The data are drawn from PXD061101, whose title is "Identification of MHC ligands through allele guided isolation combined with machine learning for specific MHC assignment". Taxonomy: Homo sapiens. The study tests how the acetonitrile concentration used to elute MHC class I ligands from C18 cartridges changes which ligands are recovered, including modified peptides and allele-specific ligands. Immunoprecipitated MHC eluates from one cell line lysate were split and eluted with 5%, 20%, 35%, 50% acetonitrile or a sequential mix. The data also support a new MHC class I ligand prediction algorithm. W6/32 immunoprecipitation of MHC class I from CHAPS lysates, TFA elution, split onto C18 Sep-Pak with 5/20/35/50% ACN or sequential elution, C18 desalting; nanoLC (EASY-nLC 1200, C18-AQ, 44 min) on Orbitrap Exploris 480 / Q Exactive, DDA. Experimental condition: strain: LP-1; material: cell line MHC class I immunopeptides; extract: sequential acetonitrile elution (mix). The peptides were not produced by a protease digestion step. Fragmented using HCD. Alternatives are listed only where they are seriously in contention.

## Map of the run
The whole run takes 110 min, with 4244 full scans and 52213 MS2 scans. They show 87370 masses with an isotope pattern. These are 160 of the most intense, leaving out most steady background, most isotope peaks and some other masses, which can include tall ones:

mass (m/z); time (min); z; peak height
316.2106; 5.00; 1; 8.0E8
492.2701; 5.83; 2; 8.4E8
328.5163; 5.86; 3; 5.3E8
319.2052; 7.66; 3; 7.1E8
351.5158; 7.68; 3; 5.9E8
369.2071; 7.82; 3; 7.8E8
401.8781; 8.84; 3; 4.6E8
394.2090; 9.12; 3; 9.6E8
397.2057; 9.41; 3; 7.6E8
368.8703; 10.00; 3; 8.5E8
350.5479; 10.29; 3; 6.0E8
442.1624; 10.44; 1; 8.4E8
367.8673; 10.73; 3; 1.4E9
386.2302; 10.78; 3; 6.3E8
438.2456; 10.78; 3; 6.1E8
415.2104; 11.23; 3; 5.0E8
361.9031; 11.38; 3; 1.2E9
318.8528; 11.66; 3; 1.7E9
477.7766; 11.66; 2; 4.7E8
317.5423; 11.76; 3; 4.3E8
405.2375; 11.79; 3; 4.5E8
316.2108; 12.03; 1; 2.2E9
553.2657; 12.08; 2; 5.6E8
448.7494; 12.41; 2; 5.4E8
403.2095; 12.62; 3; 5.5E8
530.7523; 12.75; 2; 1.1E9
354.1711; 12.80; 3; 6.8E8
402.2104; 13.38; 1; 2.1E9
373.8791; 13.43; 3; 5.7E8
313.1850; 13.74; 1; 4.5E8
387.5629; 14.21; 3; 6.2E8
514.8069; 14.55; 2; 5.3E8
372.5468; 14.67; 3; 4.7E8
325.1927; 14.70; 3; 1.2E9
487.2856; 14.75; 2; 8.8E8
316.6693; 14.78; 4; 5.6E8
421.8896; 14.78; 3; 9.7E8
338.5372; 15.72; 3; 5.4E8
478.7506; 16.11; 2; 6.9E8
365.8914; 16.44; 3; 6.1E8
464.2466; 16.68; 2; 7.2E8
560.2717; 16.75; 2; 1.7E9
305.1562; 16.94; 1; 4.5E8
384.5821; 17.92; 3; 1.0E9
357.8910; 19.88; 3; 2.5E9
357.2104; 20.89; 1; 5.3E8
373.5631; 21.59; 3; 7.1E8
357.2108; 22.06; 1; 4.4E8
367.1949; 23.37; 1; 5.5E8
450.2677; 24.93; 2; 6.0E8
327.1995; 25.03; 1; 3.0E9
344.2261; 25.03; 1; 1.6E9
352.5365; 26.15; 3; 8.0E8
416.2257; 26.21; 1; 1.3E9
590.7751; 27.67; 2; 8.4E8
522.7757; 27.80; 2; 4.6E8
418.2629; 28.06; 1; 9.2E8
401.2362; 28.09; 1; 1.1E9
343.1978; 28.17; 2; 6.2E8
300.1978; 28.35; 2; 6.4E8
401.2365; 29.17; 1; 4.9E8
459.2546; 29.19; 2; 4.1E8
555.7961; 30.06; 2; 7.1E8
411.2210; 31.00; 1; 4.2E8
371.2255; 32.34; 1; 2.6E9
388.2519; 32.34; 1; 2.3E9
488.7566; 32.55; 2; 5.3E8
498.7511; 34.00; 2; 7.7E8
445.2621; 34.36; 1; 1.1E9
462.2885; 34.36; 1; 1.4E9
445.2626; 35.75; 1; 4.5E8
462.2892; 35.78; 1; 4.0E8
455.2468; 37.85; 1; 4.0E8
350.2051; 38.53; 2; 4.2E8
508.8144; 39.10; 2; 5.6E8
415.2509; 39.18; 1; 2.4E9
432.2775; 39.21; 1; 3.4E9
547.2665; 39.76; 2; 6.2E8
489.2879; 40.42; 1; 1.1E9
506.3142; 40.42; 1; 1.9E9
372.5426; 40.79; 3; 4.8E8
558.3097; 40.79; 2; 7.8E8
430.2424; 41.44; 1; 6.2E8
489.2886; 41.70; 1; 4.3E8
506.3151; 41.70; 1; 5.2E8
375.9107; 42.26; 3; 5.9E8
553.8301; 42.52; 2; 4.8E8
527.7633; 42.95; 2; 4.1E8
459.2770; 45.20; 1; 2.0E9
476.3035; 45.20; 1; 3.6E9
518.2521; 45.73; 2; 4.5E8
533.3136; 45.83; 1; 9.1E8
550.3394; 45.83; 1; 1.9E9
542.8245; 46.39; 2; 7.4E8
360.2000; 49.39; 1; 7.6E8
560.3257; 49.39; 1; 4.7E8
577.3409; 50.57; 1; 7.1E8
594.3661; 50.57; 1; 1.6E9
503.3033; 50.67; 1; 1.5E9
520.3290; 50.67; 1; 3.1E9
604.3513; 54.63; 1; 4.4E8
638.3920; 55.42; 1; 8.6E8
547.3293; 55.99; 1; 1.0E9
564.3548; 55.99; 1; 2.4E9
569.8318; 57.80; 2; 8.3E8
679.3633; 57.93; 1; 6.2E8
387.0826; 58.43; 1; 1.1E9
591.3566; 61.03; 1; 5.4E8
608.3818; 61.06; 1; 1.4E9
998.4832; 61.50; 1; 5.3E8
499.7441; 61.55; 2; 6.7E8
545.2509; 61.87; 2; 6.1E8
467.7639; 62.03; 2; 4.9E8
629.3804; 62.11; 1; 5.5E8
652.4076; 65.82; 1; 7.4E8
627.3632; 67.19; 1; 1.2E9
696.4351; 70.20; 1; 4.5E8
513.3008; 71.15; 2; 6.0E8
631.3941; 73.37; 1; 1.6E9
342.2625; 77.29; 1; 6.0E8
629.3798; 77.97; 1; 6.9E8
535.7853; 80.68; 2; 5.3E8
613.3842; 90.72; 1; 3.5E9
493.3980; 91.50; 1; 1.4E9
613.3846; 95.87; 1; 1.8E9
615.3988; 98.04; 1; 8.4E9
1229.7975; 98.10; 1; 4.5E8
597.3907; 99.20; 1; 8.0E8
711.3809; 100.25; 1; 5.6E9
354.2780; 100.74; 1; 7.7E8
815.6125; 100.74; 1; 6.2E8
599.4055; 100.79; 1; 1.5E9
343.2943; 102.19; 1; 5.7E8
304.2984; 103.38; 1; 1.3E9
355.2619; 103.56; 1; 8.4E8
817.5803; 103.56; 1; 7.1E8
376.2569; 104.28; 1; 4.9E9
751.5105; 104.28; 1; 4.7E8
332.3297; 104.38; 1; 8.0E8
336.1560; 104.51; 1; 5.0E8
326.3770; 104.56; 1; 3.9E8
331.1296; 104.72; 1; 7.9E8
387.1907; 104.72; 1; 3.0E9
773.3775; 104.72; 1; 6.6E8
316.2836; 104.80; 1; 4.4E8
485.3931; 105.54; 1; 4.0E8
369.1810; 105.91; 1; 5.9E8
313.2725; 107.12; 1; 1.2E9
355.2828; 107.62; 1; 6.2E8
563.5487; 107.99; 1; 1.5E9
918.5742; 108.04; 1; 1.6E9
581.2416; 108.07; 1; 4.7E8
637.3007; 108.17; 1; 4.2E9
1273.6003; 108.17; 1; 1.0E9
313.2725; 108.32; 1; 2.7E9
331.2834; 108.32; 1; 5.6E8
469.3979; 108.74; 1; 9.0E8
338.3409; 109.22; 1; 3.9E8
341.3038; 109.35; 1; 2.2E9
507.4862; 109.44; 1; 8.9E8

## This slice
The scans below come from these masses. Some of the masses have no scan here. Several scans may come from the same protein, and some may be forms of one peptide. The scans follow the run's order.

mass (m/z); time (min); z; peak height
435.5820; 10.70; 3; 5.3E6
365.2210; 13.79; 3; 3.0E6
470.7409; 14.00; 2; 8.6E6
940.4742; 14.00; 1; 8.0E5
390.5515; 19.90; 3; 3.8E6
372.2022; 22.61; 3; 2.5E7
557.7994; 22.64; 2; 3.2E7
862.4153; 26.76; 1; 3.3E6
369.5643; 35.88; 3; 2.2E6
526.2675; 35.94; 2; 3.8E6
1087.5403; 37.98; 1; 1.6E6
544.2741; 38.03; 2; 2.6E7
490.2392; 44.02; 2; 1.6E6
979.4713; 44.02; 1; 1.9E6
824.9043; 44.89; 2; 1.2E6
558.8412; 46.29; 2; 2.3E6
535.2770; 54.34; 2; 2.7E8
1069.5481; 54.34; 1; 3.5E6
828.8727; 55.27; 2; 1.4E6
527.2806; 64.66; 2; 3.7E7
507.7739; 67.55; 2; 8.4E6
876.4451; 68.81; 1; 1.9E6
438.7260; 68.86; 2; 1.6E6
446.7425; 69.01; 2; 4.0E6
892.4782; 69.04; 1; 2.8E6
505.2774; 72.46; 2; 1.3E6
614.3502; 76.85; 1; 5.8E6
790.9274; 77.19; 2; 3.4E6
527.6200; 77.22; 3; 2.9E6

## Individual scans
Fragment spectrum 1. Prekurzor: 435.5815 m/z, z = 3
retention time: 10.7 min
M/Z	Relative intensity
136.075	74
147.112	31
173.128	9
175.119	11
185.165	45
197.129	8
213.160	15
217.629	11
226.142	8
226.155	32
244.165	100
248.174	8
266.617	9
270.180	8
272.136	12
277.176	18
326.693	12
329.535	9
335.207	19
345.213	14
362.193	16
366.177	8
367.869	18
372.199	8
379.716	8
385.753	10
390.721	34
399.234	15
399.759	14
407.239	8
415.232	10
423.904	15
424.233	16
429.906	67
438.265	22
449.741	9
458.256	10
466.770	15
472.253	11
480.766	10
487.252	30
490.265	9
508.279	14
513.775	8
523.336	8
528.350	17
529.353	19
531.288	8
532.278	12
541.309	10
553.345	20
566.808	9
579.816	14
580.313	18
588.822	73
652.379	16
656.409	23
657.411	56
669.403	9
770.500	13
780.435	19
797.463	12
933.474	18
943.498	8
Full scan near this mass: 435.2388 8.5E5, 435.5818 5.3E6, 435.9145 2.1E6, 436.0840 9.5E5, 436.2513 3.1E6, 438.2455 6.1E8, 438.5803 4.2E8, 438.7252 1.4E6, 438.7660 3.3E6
Peptide call: KLRAAEQYTPK [0.99]
Source protein: Fatty acid synthase (FASN, P49327)
Matched peaks: 147.112: y1+, 244.165: y2+, 345.213: y3+, 508.279: y4+, 532.278: y9++, 588.822: y10++, 669.403: b6+, 335.207: b6++, 797.463: b7+, 399.234: b7++, 480.766: b8++, 531.288: b9++, 579.816: b10++, 226.155: y2-H2O+, 490.265: y4-H2O+, 580.313: y10-NH3++, 523.336: b5-NH3+, 652.379: b6-NH3+, 326.693: b6-NH3++, 780.435: b7-NH3+, 390.721: b7-NH3++, 943.498: b8-NH3+, 472.253: b8-NH3++, 429.906: precursor-NH3+++, 136.075: imm. Y

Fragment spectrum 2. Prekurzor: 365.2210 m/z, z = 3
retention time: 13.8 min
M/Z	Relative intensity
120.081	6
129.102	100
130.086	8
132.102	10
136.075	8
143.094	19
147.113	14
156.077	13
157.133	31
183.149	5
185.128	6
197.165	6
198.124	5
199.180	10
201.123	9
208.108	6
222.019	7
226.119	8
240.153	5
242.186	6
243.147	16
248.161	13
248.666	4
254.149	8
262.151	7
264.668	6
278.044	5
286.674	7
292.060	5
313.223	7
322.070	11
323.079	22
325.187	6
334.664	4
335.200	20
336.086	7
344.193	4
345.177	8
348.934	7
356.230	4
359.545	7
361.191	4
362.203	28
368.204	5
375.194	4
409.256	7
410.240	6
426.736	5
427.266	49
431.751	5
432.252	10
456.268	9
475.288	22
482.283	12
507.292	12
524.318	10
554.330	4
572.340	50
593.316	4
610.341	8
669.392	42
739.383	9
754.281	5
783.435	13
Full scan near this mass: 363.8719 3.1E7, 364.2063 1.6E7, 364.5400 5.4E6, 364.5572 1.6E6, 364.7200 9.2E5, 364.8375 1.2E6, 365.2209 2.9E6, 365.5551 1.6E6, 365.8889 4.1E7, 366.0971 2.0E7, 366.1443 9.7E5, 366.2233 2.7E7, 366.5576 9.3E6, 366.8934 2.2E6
Peptide call: KLLEQGLRH [0.99]
Source protein: Fatty acid synthase (FASN, P49327)
Matched peaks: 156.077: y1+, 482.283: y4+, 610.341: y5+, 739.383: y6+, 426.736: y7++, 242.186: b2+, 669.392: b6+, 335.200: b6++, 593.316: y5-NH3+, 361.191: y6-H2O++, 359.545: precursor-NH3+++
Another precursor seems to contribute: ALKNPPINTK, 3+, precursor 365.89. Ions: 147.113: y1+, 185.128: b2+, 248.161: y2+, 313.223: b3+, 362.203: y3+, 427.266: b4+, 475.288: y4+, 524.318: b5+, 572.340: y5+, 783.435: y7+

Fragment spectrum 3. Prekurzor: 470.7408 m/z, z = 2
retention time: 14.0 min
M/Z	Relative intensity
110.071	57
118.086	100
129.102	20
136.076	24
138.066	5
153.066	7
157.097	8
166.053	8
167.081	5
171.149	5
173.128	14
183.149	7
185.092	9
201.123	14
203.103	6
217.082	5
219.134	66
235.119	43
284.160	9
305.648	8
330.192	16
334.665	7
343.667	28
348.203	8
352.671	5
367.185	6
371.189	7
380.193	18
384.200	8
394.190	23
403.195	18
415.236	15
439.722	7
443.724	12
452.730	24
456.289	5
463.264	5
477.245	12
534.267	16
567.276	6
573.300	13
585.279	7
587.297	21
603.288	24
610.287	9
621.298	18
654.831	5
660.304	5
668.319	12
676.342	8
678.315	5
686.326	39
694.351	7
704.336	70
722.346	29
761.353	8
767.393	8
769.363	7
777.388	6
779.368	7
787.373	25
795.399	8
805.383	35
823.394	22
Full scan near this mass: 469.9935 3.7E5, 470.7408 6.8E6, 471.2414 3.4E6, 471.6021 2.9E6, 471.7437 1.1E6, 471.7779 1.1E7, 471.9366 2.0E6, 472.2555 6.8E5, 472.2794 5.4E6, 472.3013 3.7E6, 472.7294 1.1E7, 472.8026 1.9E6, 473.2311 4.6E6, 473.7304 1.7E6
Peptide call: HPIEGSTTV [0.99]
Source protein: Fatty acid synthase (FASN, P49327)
Matched peaks: 118.086: y1+, 219.134: y2+, 235.119: b2+, 348.203: b3+, 477.245: b4+, 534.267: b5+, 621.298: b6+, 722.346: b7+, 823.394: b8+, 201.123: y2-H2O+, 330.192: b3-H2O+, 603.288: b6-H2O+, 704.336: b7-H2O+, 352.671: b7-H2O++, 805.383: b8-H2O+, 403.195: b8-H2O++, 694.351: a7+, 795.399: a8+, 185.092: internal TT-H2O, 203.103: internal TT, 110.071: imm. H

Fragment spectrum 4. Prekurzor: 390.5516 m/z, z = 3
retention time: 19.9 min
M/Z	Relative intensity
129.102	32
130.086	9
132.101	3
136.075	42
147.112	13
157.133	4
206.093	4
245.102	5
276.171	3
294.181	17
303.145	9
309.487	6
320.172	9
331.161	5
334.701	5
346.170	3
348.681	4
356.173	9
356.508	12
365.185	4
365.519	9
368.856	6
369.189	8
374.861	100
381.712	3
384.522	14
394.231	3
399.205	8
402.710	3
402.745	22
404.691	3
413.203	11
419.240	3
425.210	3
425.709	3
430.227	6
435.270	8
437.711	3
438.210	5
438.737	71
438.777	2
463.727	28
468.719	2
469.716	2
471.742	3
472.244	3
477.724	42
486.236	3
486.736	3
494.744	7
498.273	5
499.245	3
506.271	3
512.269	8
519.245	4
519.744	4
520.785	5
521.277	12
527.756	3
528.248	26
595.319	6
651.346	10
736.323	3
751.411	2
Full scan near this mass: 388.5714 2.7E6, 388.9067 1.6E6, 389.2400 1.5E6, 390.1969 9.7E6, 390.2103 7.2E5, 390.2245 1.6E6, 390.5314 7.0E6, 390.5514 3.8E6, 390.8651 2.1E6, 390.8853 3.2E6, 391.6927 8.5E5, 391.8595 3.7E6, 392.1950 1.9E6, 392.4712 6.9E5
Peptide call: RYVSVRDFK [0.99]
Source protein: Activated RNA polymerase II transcriptional coactivator p15 (SUB1, P53999)
Matched peaks: 147.112: y1+, 294.181: y2+, 751.411: y6+, 320.172: b2+, 419.240: b3+, 506.271: b4+, 438.737: b7++, 512.269: b8++, 129.102: y1-H2O+, 130.086: y1-NH3+, 276.171: y2-H2O+, 498.273: y8-H2O++, 303.145: b2-NH3+, 430.227: b7-NH3++, 136.075: imm. Y

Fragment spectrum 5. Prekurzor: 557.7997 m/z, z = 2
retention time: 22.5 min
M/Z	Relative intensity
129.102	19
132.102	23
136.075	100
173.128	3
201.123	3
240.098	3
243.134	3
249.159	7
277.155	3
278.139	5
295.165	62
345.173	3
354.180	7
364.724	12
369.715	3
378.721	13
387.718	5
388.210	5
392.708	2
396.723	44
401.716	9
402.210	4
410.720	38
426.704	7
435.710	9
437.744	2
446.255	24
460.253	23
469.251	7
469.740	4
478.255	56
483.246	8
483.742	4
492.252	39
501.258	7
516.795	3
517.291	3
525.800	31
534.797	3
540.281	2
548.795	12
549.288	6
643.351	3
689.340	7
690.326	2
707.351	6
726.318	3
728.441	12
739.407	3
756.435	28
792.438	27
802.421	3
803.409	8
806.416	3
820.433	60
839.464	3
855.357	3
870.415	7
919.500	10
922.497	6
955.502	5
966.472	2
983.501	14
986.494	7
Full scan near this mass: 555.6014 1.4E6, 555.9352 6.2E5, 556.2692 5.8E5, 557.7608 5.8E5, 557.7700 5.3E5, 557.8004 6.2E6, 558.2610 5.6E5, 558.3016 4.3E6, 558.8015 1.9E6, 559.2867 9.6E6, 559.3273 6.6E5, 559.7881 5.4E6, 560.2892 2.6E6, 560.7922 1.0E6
Peptide call: KM[Oxidation]RTSSIYL [0.99]
Source protein: ATP-dependent DNA/RNA helicase DHX36 (DHX36, Q9H2U1)
Matched peaks: 132.102: y1+, 295.165: y2+, 839.464: y7+, 986.494: y8+, 707.351: b6+, 354.180: b6++, 820.433: b7+, 410.720: b7++, 983.501: b8+, 492.252: b8++, 277.155: y2-H2O+, 922.497: y8-CH4SO+, 643.351: b6-CH4SO+, 689.340: b6-H2O+, 690.326: b6-NH3+, 345.173: b6-H2O++, 756.435: b7-CH4SO+, 802.421: b7-H2O+, 803.409: b7-NH3+, 401.716: b7-H2O++, 402.210: b7-NH3++, 919.500: b8-CH4SO+, 966.472: b8-NH3+, 483.246: b8-H2O++, 483.742: b8-NH3++, 792.438: a7+, 955.502: a8+, 525.800: precursor-CH4SO++, 548.795: precursor-H2O++, 549.288: precursor-NH3++, 173.128: internal SI-CO, 201.123: internal SI, 136.075: imm. Y

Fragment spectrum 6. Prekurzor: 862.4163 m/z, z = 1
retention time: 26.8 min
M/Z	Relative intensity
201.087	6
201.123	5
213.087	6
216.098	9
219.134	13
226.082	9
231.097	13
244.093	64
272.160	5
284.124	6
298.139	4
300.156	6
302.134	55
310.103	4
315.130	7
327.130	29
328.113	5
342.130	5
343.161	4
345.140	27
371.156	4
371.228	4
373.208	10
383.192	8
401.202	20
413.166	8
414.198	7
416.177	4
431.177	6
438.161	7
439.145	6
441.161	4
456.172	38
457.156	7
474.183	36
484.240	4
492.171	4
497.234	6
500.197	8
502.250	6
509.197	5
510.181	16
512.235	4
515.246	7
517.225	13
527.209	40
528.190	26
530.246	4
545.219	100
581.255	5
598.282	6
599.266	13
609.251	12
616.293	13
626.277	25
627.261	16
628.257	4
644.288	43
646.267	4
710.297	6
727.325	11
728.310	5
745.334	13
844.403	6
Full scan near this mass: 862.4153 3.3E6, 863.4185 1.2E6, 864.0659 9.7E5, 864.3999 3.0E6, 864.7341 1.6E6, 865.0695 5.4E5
Peptide call: NETEAVTV [0.99]
Source protein: BAR/IMD domain-containing adapter protein 2-like 1 (BAIAP2L1, Q9UHR4)
Matched peaks: 219.134: y2+, 244.093: b2+, 345.140: b3+, 474.183: b4+, 545.219: b5+, 644.288: b6+, 745.334: b7+, 201.123: y2-H2O+, 371.228: y4-H2O+, 456.172: b4-H2O+, 457.156: b4-NH3+, 527.209: b5-H2O+, 528.190: b5-NH3+, 626.277: b6-H2O+, 627.261: b6-NH3+, 727.325: b7-H2O+, 728.310: b7-NH3+, 216.098: a2+, 517.225: a5+, 616.293: a6+, 844.403: precursor-H2O+, 201.087: internal EA, 213.087: internal ET-H2O, 231.097: internal ET, 272.160: internal AVT, 284.124: internal TEA-H2O, 300.156: internal EAV, 302.134: internal TEA, 401.202: internal TEAV, 431.177: internal ETEA

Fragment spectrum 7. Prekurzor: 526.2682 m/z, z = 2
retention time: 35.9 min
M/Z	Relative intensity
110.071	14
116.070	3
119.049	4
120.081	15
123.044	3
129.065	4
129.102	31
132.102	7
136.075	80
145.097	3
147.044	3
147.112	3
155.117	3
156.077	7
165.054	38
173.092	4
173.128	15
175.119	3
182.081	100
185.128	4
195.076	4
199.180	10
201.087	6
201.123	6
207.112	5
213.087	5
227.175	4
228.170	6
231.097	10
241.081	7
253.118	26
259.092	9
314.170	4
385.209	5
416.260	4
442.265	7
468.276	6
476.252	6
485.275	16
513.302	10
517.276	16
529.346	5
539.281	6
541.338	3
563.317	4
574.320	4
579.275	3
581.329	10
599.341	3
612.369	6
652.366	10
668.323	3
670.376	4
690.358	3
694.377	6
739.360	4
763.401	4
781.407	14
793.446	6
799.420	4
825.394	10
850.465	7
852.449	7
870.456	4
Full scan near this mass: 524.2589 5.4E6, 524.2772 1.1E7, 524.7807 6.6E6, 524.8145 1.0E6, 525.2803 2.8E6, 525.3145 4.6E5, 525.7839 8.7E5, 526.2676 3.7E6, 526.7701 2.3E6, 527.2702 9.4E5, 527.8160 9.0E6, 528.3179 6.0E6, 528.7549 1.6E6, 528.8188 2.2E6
Peptide call: EEVKIAEAY [0.99]
Source protein: ADP-ribosylation factor-binding protein GGA1 (GGA1, Q9UJY5)
Matched peaks: 182.081: y1+, 253.118: y2+, 694.377: y6+, 793.446: y7+, 259.092: b2+, 599.341: b5+, 670.376: b6+, 799.420: b7+, 870.456: b8+, 241.081: b2-H2O+, 581.329: b5-H2O+, 652.366: b6-H2O+, 781.407: b7-H2O+, 852.449: b8-H2O+, 231.097: a2+, 173.092: internal AE-CO, 185.128: internal IA, 201.087: internal AE, 228.170: internal VK, 314.170: internal IAE, 385.209: internal IAEA, 442.265: internal KIAE, 136.075: imm. Y

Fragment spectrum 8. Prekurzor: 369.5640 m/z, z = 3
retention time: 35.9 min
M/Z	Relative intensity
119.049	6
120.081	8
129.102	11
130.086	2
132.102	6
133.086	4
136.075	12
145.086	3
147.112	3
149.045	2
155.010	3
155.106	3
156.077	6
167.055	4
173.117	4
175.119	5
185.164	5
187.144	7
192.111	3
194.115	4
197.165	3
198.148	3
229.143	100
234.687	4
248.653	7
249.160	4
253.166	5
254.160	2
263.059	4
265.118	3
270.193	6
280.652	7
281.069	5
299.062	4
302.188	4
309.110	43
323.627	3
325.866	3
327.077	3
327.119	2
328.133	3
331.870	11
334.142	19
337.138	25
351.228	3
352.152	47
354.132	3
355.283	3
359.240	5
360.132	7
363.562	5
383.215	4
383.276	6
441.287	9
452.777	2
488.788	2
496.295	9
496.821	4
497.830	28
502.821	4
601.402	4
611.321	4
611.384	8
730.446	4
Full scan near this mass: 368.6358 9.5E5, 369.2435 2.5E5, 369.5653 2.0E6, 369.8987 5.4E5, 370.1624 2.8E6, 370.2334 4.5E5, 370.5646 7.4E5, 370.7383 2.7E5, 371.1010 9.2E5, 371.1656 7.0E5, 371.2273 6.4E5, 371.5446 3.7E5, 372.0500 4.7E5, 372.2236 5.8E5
Peptide call: LRLLDHRAL [0.90]
Source protein: Interleukin-17 receptor A (IL17RA, Q96F46)
Matched peaks: 132.102: y1+, 359.240: y3+, 496.295: y4+, 248.653: y4++, 611.321: y5+, 331.870: y8+++, 270.193: b2+, 383.276: b3+, 611.384: b5+, 452.777: b7++, 488.788: y8-NH3++, 253.166: b2-NH3+, 355.283: a3+, 363.562: precursor-H2O+++

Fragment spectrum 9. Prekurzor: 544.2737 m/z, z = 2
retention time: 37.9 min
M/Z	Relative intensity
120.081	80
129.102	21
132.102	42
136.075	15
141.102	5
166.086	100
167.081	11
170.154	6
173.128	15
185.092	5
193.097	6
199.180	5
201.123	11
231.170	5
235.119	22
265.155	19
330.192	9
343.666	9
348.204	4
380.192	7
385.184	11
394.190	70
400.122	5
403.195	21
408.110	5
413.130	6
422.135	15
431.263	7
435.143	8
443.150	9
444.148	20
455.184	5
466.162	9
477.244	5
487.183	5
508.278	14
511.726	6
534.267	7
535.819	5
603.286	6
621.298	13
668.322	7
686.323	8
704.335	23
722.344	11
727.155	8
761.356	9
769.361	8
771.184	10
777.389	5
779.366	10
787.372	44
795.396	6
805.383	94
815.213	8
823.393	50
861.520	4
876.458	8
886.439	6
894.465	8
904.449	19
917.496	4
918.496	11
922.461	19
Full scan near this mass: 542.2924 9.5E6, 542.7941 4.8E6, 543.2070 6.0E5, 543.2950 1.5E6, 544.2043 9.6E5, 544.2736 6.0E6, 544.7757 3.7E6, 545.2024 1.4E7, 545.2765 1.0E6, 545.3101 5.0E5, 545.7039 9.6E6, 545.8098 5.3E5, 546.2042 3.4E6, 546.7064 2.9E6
Against scan 3, this peptide measures about 147.07 Da heavier. Shared peaks include that scan's b2+, b3+, b4+, b5+, b6+, b7+ and b8+. Moved by the same mass: scan 3's y1+ to 265.155 (y2+ here).
Peptide call: HPIEGSTTVF [0.99]
Source protein: Fatty acid synthase (FASN, P49327)
Matched peaks: 166.086: y1+, 265.155: y2+, 235.119: b2+, 348.204: b3+, 477.244: b4+, 534.267: b5+, 621.298: b6+, 722.344: b7+, 823.393: b8+, 922.461: b9+, 330.192: b3-H2O+, 603.286: b6-H2O+, 704.335: b7-H2O+, 805.383: b8-H2O+, 403.195: b8-H2O++, 904.449: b9-H2O+, 795.396: a8+, 894.465: a9+, 173.128: internal TV-CO, 201.123: internal TV, 120.081: imm. F

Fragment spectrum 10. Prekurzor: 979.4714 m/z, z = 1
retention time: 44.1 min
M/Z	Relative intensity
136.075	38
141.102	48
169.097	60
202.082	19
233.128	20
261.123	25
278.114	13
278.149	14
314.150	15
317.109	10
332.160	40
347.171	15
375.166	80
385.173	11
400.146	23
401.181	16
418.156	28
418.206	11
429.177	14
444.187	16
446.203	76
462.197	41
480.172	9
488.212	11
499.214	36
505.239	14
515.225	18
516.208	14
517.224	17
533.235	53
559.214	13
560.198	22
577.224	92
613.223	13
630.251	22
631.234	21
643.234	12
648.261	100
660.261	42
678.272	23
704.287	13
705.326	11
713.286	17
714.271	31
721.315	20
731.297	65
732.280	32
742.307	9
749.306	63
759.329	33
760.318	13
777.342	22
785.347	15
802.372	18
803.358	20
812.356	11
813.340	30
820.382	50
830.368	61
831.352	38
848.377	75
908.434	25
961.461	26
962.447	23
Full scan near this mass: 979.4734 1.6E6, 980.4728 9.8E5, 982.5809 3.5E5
Peptide call: APYNSDTVL [0.99]
Source protein: Lysine-specific histone demethylase 1A (KDM1A, O60341)
Matched peaks: 908.434: y8+, 169.097: b2+, 332.160: b3+, 446.203: b4+, 533.235: b5+, 648.261: b6+, 749.306: b7+, 848.377: b8+, 429.177: b4-NH3+, 515.225: b5-H2O+, 516.208: b5-NH3+, 630.251: b6-H2O+, 631.234: b6-NH3+, 731.297: b7-H2O+, 732.280: b7-NH3+, 830.368: b8-H2O+, 831.352: b8-NH3+, 141.102: a2+, 418.206: a4+, 505.239: a5+, 721.315: a7+, 820.382: a8+, 961.461: precursor-H2O+, 962.447: precursor-NH3+, 202.082: internal NS, 233.128: internal PY-CO, 261.123: internal PY, 278.114: internal YN, 317.109: internal NSD, 375.166: internal PYN, 418.156: internal NSDT, 462.197: internal PYNS, 480.172: internal YNSD, 577.224: internal PYNSD, 678.272: internal PYNSDT, 136.075: imm. Y

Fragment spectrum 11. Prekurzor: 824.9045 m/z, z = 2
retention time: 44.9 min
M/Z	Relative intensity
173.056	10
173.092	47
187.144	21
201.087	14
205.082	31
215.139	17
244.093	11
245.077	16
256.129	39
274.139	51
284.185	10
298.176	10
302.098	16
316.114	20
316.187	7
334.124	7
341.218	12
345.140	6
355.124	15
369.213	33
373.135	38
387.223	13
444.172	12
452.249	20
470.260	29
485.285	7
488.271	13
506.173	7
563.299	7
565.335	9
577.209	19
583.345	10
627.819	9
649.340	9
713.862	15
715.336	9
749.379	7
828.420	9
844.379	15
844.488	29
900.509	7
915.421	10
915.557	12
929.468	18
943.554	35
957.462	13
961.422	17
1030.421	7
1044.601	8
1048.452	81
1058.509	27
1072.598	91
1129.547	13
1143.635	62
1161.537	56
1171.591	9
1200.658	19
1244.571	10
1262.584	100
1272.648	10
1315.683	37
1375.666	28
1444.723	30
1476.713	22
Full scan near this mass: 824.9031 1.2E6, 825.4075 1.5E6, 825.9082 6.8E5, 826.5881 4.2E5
Peptide call: TATLTISRVEAGDEAD [0.99]
Source protein: Immunoglobulin lambda variable 3-21 (IGLV3-21, P80748)
Matched peaks: 205.082: y2+, 334.124: y3+, 506.173: y5+, 577.209: y6+, 961.422: y9+, 1048.452: y10+, 1161.537: y11+, 1262.584: y12+, 1375.666: y13+, 1476.713: y14+, 173.092: b2+, 274.139: b3+, 387.223: b4+, 488.271: b5+, 844.488: b8+, 943.554: b9+, 1072.598: b10+, 1143.635: b11+, 1200.658: b12+, 1315.683: b13+, 1444.723: b14+, 316.114: y3-H2O+, 1244.571: y12-H2O+, 256.129: b3-H2O+, 369.213: b4-H2O+, 470.260: b5-H2O+, 583.345: b6-H2O+, 649.340: b13-H2O++, 713.862: b14-H2O++, 749.379: b15-H2O++, 915.557: a9+, 1044.601: a10+, 173.056: internal GD, 187.144: internal TL-CO, 201.087: internal EA, 215.139: internal TL, 244.093: internal AGD, 245.077: internal DE, 298.176: internal TLT-H2O, 302.098: internal GDE, 316.187: internal TLT, 373.135: internal EAGD

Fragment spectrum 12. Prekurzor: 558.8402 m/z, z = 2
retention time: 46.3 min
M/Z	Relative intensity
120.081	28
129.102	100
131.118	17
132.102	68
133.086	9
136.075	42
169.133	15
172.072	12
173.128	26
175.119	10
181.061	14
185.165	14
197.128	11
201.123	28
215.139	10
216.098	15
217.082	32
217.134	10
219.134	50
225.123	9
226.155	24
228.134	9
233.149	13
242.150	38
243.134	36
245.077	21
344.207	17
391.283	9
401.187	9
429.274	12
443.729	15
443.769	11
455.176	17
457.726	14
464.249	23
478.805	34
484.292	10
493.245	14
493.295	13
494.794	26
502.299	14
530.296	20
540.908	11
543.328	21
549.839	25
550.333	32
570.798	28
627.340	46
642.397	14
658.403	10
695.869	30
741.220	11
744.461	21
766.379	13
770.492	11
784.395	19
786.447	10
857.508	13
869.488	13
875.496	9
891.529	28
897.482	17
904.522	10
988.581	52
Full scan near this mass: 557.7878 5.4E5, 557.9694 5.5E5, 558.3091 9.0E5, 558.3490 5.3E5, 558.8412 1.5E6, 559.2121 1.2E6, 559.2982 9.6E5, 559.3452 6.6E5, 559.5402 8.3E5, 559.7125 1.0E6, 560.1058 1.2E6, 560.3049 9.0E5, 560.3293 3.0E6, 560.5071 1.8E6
Peptide call: KPFGLKVSQL [0.99]
Source protein: Fatty acid synthase (FASN, P49327)
Matched peaks: 132.102: y1+, 744.461: y7+, 891.529: y8+, 988.581: y9+, 494.794: y9++, 226.155: b2+, 543.328: b5+, 770.492: b7+, 493.295: b9++, 242.150: y2-H2O+, 243.134: y2-NH3+, 484.292: b9-H2O++, 549.839: precursor-H2O++, 550.333: precursor-NH3++, 642.397: internal PFGLKV, 120.081: imm. F

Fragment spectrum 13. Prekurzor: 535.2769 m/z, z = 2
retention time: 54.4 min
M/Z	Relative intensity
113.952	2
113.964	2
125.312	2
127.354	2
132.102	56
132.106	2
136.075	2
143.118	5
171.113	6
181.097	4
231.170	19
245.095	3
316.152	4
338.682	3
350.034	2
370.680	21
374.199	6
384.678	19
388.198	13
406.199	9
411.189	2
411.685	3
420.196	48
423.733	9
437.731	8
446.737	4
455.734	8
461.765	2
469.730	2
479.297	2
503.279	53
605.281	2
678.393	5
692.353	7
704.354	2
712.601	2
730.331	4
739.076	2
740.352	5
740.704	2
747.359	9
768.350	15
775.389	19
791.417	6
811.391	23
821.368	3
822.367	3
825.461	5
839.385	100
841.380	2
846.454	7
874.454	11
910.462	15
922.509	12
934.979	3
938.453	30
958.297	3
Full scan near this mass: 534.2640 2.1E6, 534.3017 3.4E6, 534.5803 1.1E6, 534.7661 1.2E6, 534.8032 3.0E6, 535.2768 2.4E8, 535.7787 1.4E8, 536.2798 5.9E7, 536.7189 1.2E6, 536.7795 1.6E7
Peptide call: M[Oxidation]PFRGYAVL [0.99]
Source protein: Fatty acid synthase (FASN, P49327)
Matched peaks: 132.102: y1+, 231.170: y2+, 678.393: y6+, 825.461: y7+, 922.509: y8+, 461.765: y8++, 245.095: b2+, 605.281: b5+, 768.350: b6+, 384.678: b6++, 839.385: b7+, 420.196: b7++, 938.453: b8+, 469.730: b8++, 181.097: b2-CH4SO+, 704.354: b6-CH4SO+, 775.389: b7-CH4SO+, 821.368: b7-H2O+, 822.367: b7-NH3+, 411.189: b7-H2O++, 411.685: b7-NH3++, 874.454: b8-CH4SO+, 740.352: a6+, 811.391: a7+, 910.462: a8+, 503.279: precursor-CH4SO++, 143.118: internal AV-CO, 171.113: internal AV, 692.353: internal PFRGYA, 136.075: imm. Y

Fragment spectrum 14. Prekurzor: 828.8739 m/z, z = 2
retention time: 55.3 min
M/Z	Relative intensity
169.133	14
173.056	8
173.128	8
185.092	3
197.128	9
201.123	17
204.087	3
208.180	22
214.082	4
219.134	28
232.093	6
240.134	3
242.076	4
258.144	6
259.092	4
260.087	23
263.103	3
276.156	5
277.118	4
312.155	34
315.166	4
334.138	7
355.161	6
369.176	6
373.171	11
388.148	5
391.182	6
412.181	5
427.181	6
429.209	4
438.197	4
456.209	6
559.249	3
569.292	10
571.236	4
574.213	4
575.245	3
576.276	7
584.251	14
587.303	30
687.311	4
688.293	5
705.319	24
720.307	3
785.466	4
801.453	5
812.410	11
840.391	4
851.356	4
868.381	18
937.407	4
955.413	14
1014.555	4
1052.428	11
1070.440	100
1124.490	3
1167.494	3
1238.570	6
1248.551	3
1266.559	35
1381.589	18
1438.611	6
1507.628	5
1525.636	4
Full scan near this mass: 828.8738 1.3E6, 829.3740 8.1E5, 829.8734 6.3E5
Peptide call: KADNFEYSDPVDGSI [0.99]
Source protein: Phosphoglucomutase-1 (PGM1, P36871)
Matched peaks: 219.134: y2+, 276.156: y3+, 391.182: y4+, 587.303: y6+, 315.166: b3+, 429.209: b4+, 576.276: b5+, 705.319: b6+, 868.381: b7+, 955.413: b8+, 1070.440: b9+, 1167.494: b10+, 584.251: b10++, 1266.559: b11+, 1381.589: b12+, 1438.611: b13+, 1525.636: b14+, 201.123: y2-H2O+, 258.144: y3-H2O+, 373.171: y4-H2O+, 569.292: y6-H2O+, 412.181: b4-NH3+, 559.249: b5-NH3+, 687.311: b6-H2O+, 688.293: b6-NH3+, 851.356: b7-NH3+, 937.407: b8-H2O+, 1052.428: b9-H2O+, 575.245: b10-H2O++, 1248.551: b11-H2O+, 1507.628: b14-H2O+, 840.391: a7+, 1238.570: a11+, 169.133: internal PV-CO, 173.056: internal DG, 197.128: internal PV, 242.076: internal DGS-H2O, 260.087: internal DGS, 277.118: internal FE, 312.155: internal DPV, 369.176: internal PVDG, 427.181: internal DPVD, 456.209: internal PVDGS

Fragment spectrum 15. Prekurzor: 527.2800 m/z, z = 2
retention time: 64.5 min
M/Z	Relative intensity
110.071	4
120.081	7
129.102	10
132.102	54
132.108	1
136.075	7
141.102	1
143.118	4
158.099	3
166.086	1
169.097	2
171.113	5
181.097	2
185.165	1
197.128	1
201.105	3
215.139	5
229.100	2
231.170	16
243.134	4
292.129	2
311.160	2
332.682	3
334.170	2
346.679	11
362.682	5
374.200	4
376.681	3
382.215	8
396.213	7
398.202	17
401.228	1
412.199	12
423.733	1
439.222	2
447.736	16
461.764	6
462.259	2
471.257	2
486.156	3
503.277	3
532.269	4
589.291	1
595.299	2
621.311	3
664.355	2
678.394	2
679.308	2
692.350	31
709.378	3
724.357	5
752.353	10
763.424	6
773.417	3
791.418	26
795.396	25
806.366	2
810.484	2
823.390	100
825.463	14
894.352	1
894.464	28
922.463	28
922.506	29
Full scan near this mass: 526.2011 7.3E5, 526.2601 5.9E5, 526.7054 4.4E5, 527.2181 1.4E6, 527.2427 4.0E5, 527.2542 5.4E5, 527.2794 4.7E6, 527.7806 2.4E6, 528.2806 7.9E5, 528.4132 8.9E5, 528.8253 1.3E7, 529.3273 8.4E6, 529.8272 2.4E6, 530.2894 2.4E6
Relative to scan 13, the neutral mass is about 15.99 Da lighter. Shared peaks include that scan's y1+, y2+, y6+, y7+, y8+ and y8++. Shifted by that mass, divided by the ion's charge: scan 13's b2+ to 229.100, b5+ to 589.291, b6+ to 752.353, b6++ to 376.681, b7+ to 823.390.
Peptide call: MPFRGYAVL [0.99]
Source protein: Fatty acid synthase (FASN, P49327)
Matched peaks: 132.102: y1+, 231.170: y2+, 678.394: y6+, 825.463: y7+, 922.506: y8+, 461.764: y8++, 229.100: b2+, 532.269: b4+, 589.291: b5+, 752.353: b6+, 376.681: b6++, 823.390: b7+, 412.199: b7++, 922.463: b8+, 806.366: b7-NH3+, 201.105: a2+, 724.357: a6+, 795.396: a7+, 894.464: a8+, 143.118: internal AV-CO, 171.113: internal AV, 292.129: internal GYA, 401.228: internal PFR, 621.311: internal PFRGY, 692.350: internal PFRGYA, 120.081: imm. F, 136.075: imm. Y

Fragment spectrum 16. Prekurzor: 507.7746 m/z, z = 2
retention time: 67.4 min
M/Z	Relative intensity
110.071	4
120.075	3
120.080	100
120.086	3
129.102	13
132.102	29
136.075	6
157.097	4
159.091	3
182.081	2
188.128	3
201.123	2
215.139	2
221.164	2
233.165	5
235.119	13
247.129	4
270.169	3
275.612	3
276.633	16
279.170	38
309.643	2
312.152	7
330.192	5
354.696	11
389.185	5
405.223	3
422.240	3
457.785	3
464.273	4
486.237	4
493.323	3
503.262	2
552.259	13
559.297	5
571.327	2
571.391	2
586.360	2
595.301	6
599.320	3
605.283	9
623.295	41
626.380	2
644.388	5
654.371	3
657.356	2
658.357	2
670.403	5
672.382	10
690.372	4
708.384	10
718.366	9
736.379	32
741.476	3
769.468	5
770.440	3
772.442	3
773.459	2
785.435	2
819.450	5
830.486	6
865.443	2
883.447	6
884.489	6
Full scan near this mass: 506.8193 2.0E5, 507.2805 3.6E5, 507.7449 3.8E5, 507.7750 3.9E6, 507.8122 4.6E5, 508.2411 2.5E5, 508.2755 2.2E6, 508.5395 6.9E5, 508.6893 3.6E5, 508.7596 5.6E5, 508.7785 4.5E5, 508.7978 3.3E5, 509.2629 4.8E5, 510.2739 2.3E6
Peptide call: HPLGM[Oxidation]AIFL [0.99]
Source protein: Fatty acid synthase (FASN, P49327)
Matched peaks: 132.102: y1+, 279.170: y2+, 235.119: b2+, 405.223: b4+, 552.259: b5+, 276.633: b5++, 623.295: b6+, 312.152: b6++, 736.379: b7+, 883.447: b8+, 330.192: b3-H2O+, 559.297: b6-CH4SO+, 605.283: b6-H2O+, 672.382: b7-CH4SO+, 718.366: b7-H2O+, 819.450: b8-CH4SO+, 865.443: b8-H2O+, 595.301: a6+, 708.384: a7+, 389.185: internal LGM[Oxidation]A, 486.237: internal PLGM[Oxidation]A, 599.320: internal PLGM[Oxidation]AI, 110.071: imm. H, 120.080: imm. F

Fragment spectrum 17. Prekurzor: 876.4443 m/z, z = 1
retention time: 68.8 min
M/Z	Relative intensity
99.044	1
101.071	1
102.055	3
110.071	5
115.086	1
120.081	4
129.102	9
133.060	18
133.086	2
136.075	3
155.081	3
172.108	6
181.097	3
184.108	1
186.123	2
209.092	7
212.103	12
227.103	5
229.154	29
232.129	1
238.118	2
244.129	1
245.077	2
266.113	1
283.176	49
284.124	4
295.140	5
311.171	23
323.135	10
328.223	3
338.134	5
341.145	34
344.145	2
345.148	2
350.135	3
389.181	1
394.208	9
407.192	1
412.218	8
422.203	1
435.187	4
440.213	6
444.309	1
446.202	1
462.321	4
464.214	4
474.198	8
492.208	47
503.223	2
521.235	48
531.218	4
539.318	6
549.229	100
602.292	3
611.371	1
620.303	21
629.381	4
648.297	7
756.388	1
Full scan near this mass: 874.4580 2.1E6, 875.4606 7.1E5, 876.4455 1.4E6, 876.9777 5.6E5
Peptide call: [Gln->pyro-Glu]-QPEPGGVPL [0.99]
Source protein: Eukaryotic translation initiation factor 4E type 3 (EIF4E3, Q8N5X7)
Matched peaks: 229.154: y2+, 328.223: y3+, 539.318: y6+, 209.092: b2+, 338.134: b3+, 435.187: b4+, 492.208: b5+, 549.229: b6+, 648.297: b7+, 474.198: b5-H2O+, 531.218: b6-H2O+, 181.097: a2+, 407.192: a4+, 464.214: a5+, 521.235: a6+, 620.303: a7+, 212.103: internal PGG, 266.113: internal EPG-H2O, 284.124: internal EPG, 311.171: internal PGGV, 341.145: internal EPGG, 101.071: imm. Q, 102.055: imm. E

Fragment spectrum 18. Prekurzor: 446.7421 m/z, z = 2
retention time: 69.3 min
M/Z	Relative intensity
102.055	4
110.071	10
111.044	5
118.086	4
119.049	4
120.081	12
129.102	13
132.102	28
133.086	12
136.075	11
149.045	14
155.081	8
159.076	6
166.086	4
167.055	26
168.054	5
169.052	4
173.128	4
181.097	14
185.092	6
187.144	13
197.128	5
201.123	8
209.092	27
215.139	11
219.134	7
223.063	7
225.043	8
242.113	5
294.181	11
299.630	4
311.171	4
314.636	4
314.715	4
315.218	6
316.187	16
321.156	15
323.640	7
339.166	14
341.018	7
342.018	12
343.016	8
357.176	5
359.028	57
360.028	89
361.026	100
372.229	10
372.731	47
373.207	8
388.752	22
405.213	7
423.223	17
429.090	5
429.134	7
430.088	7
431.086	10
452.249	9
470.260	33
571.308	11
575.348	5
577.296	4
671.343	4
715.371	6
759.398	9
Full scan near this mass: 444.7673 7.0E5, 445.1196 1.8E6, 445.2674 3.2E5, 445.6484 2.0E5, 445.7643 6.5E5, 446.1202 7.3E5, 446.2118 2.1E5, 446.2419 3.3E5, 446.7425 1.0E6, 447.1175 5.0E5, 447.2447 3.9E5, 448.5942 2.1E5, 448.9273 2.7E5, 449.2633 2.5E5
Peptide call: [Gln->pyro-Glu]-QPITPGPSI [0.99]
Source protein: Lysine-specific histone demethylase 1A (KDM1A, O60341)
Matched peaks: 132.102: y1+, 219.134: y2+, 316.187: y3+, 373.207: y4+, 470.260: y5+, 571.308: y6+, 209.092: b2+, 423.223: b4+, 577.296: b6+, 201.123: y2-H2O+, 452.249: y5-H2O+, 405.213: b4-H2O+, 181.097: a2+, 294.181: a3+, 242.113: internal GPS, 339.166: internal PGPS

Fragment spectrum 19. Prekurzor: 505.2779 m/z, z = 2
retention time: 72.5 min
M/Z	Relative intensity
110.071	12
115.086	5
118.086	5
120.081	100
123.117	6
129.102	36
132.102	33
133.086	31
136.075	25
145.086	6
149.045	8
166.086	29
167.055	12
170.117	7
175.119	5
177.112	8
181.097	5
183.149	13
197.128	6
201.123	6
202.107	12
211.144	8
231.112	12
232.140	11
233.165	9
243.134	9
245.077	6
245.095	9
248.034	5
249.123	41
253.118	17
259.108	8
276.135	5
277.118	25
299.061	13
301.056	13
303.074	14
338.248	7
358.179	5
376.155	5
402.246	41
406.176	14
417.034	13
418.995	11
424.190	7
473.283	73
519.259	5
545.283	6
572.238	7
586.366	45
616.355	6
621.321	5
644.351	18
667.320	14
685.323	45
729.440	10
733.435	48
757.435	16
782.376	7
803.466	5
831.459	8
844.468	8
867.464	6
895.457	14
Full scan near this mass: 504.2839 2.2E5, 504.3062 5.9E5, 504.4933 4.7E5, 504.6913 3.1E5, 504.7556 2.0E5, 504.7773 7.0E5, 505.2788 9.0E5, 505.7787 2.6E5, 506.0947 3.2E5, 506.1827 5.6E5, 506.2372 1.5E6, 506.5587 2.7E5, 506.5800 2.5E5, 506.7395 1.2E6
Peptide call: EFFLAGIGR [0.99]
Source protein: Fatty acid synthase (FASN, P49327)
Matched peaks: 175.119: y1+, 232.140: y2+, 402.246: y4+, 473.283: y5+, 586.366: y6+, 733.435: y7+, 277.118: b2+, 424.190: b3+, 259.108: b2-H2O+, 406.176: b3-H2O+, 519.259: b4-H2O+, 249.123: a2+, 120.081: imm. F

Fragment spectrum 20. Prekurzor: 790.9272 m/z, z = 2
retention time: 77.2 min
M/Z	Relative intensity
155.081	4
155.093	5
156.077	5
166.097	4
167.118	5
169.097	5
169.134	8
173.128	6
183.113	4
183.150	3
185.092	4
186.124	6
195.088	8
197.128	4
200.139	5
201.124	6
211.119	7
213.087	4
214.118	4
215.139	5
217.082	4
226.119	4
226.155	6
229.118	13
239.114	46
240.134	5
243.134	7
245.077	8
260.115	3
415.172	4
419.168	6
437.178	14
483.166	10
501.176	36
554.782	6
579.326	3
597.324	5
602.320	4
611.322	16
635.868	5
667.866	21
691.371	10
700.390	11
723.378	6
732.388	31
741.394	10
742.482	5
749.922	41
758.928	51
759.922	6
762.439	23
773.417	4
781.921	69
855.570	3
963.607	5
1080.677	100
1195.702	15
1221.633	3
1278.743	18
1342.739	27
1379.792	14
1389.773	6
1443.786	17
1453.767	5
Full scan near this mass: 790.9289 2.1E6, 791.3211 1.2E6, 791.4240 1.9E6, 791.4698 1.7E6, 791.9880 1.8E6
Peptide call: HTM[Oxidation]DPQLRLLLEV [0.99]
Source protein: Fatty acid synthase (FASN, P49327)
Matched peaks: 742.482: y6+, 855.570: y7+, 1080.677: y9+, 1195.702: y10+, 1342.739: y11+, 1443.786: y12+, 239.114: b2+, 501.176: b4+, 554.782: b9++, 1221.633: b10+, 611.322: b10++, 667.866: b11++, 732.388: b12++, 229.118: y2-H2O+, 1278.743: y11-CH4SO+, 1379.792: y12-CH4SO+, 437.178: b4-CH4SO+, 483.166: b4-H2O+, 602.320: b10-H2O++, 723.378: b12-H2O++, 211.119: a2+, 758.928: precursor-CH4SO++, 781.921: precursor-H2O++, 185.092: internal DP-CO, 213.087: internal DP, 215.139: internal LE-CO, 226.119: internal PQ, 243.134: internal LE

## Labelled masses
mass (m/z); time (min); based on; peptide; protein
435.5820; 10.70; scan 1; KLRAAEQYTPK; FASN
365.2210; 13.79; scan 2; KLLEQGLRH; FASN
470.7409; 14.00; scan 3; HPIEGSTTV; FASN
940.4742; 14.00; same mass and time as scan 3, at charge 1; HPIEGSTTV; FASN
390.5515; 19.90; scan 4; RYVSVRDFK; SUB1
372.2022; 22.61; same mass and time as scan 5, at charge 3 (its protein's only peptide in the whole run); KM[Oxidation]RTSSIYL; DHX36 (rests on one peptide)
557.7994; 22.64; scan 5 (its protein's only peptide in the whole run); KM[Oxidation]RTSSIYL; DHX36 (rests on one peptide)
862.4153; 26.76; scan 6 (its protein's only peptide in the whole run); NETEAVTV; BAIAP2L1 (rests on one peptide)
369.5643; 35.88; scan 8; LRLLDHRAL; IL17RA
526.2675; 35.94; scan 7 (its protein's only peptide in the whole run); EEVKIAEAY; GGA1 (rests on one peptide)
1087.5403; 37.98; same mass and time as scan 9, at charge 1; HPIEGSTTVF; FASN
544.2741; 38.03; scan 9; HPIEGSTTVF; FASN
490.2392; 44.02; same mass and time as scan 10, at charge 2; APYNSDTVL; KDM1A
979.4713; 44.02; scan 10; APYNSDTVL; KDM1A
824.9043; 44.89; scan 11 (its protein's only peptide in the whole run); TATLTISRVEAGDEAD; IGLV3-21 (rests on one peptide)
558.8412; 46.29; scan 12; KPFGLKVSQL; FASN
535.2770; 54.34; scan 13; M[Oxidation]PFRGYAVL; FASN
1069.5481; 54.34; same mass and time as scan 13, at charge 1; M[Oxidation]PFRGYAVL; FASN
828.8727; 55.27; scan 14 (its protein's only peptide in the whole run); KADNFEYSDPVDGSI; PGM1 (rests on one peptide)
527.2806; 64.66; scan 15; MPFRGYAVL; FASN
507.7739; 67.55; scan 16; HPLGM[Oxidation]AIFL; FASN
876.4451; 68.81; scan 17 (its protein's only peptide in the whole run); [Gln->pyro-Glu]-QPEPGGVPL; EIF4E3 (rests on one peptide)
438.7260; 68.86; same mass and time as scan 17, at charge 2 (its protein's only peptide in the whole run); [Gln->pyro-Glu]-QPEPGGVPL; EIF4E3 (rests on one peptide)
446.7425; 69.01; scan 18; [Gln->pyro-Glu]-QPITPGPSI; KDM1A
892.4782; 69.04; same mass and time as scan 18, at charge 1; [Gln->pyro-Glu]-QPITPGPSI; KDM1A
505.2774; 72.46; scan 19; EFFLAGIGR; FASN
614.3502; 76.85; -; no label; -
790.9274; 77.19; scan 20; HTM[Oxidation]DPQLRLLLEV; FASN
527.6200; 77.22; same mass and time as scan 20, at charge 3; HTM[Oxidation]DPQLRLLLEV; FASN

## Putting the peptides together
- Scans 1, 2, 3, 9, 12, 13, 15, 16, 19 and 20: 9 peptides of Fatty acid synthase (FASN, P49327). These scans cover residues 73-85, 436-444, 465-473, 528-537, 794-802, 1778-1786, 2248-2257 and 2426-2436 of its 2511 residues.
- Scans 10 and 18: 2 peptides of Lysine-specific histone demethylase 1A (KDM1A, O60341). These scans cover residues 240-248 and 778-786 of its 852 residues.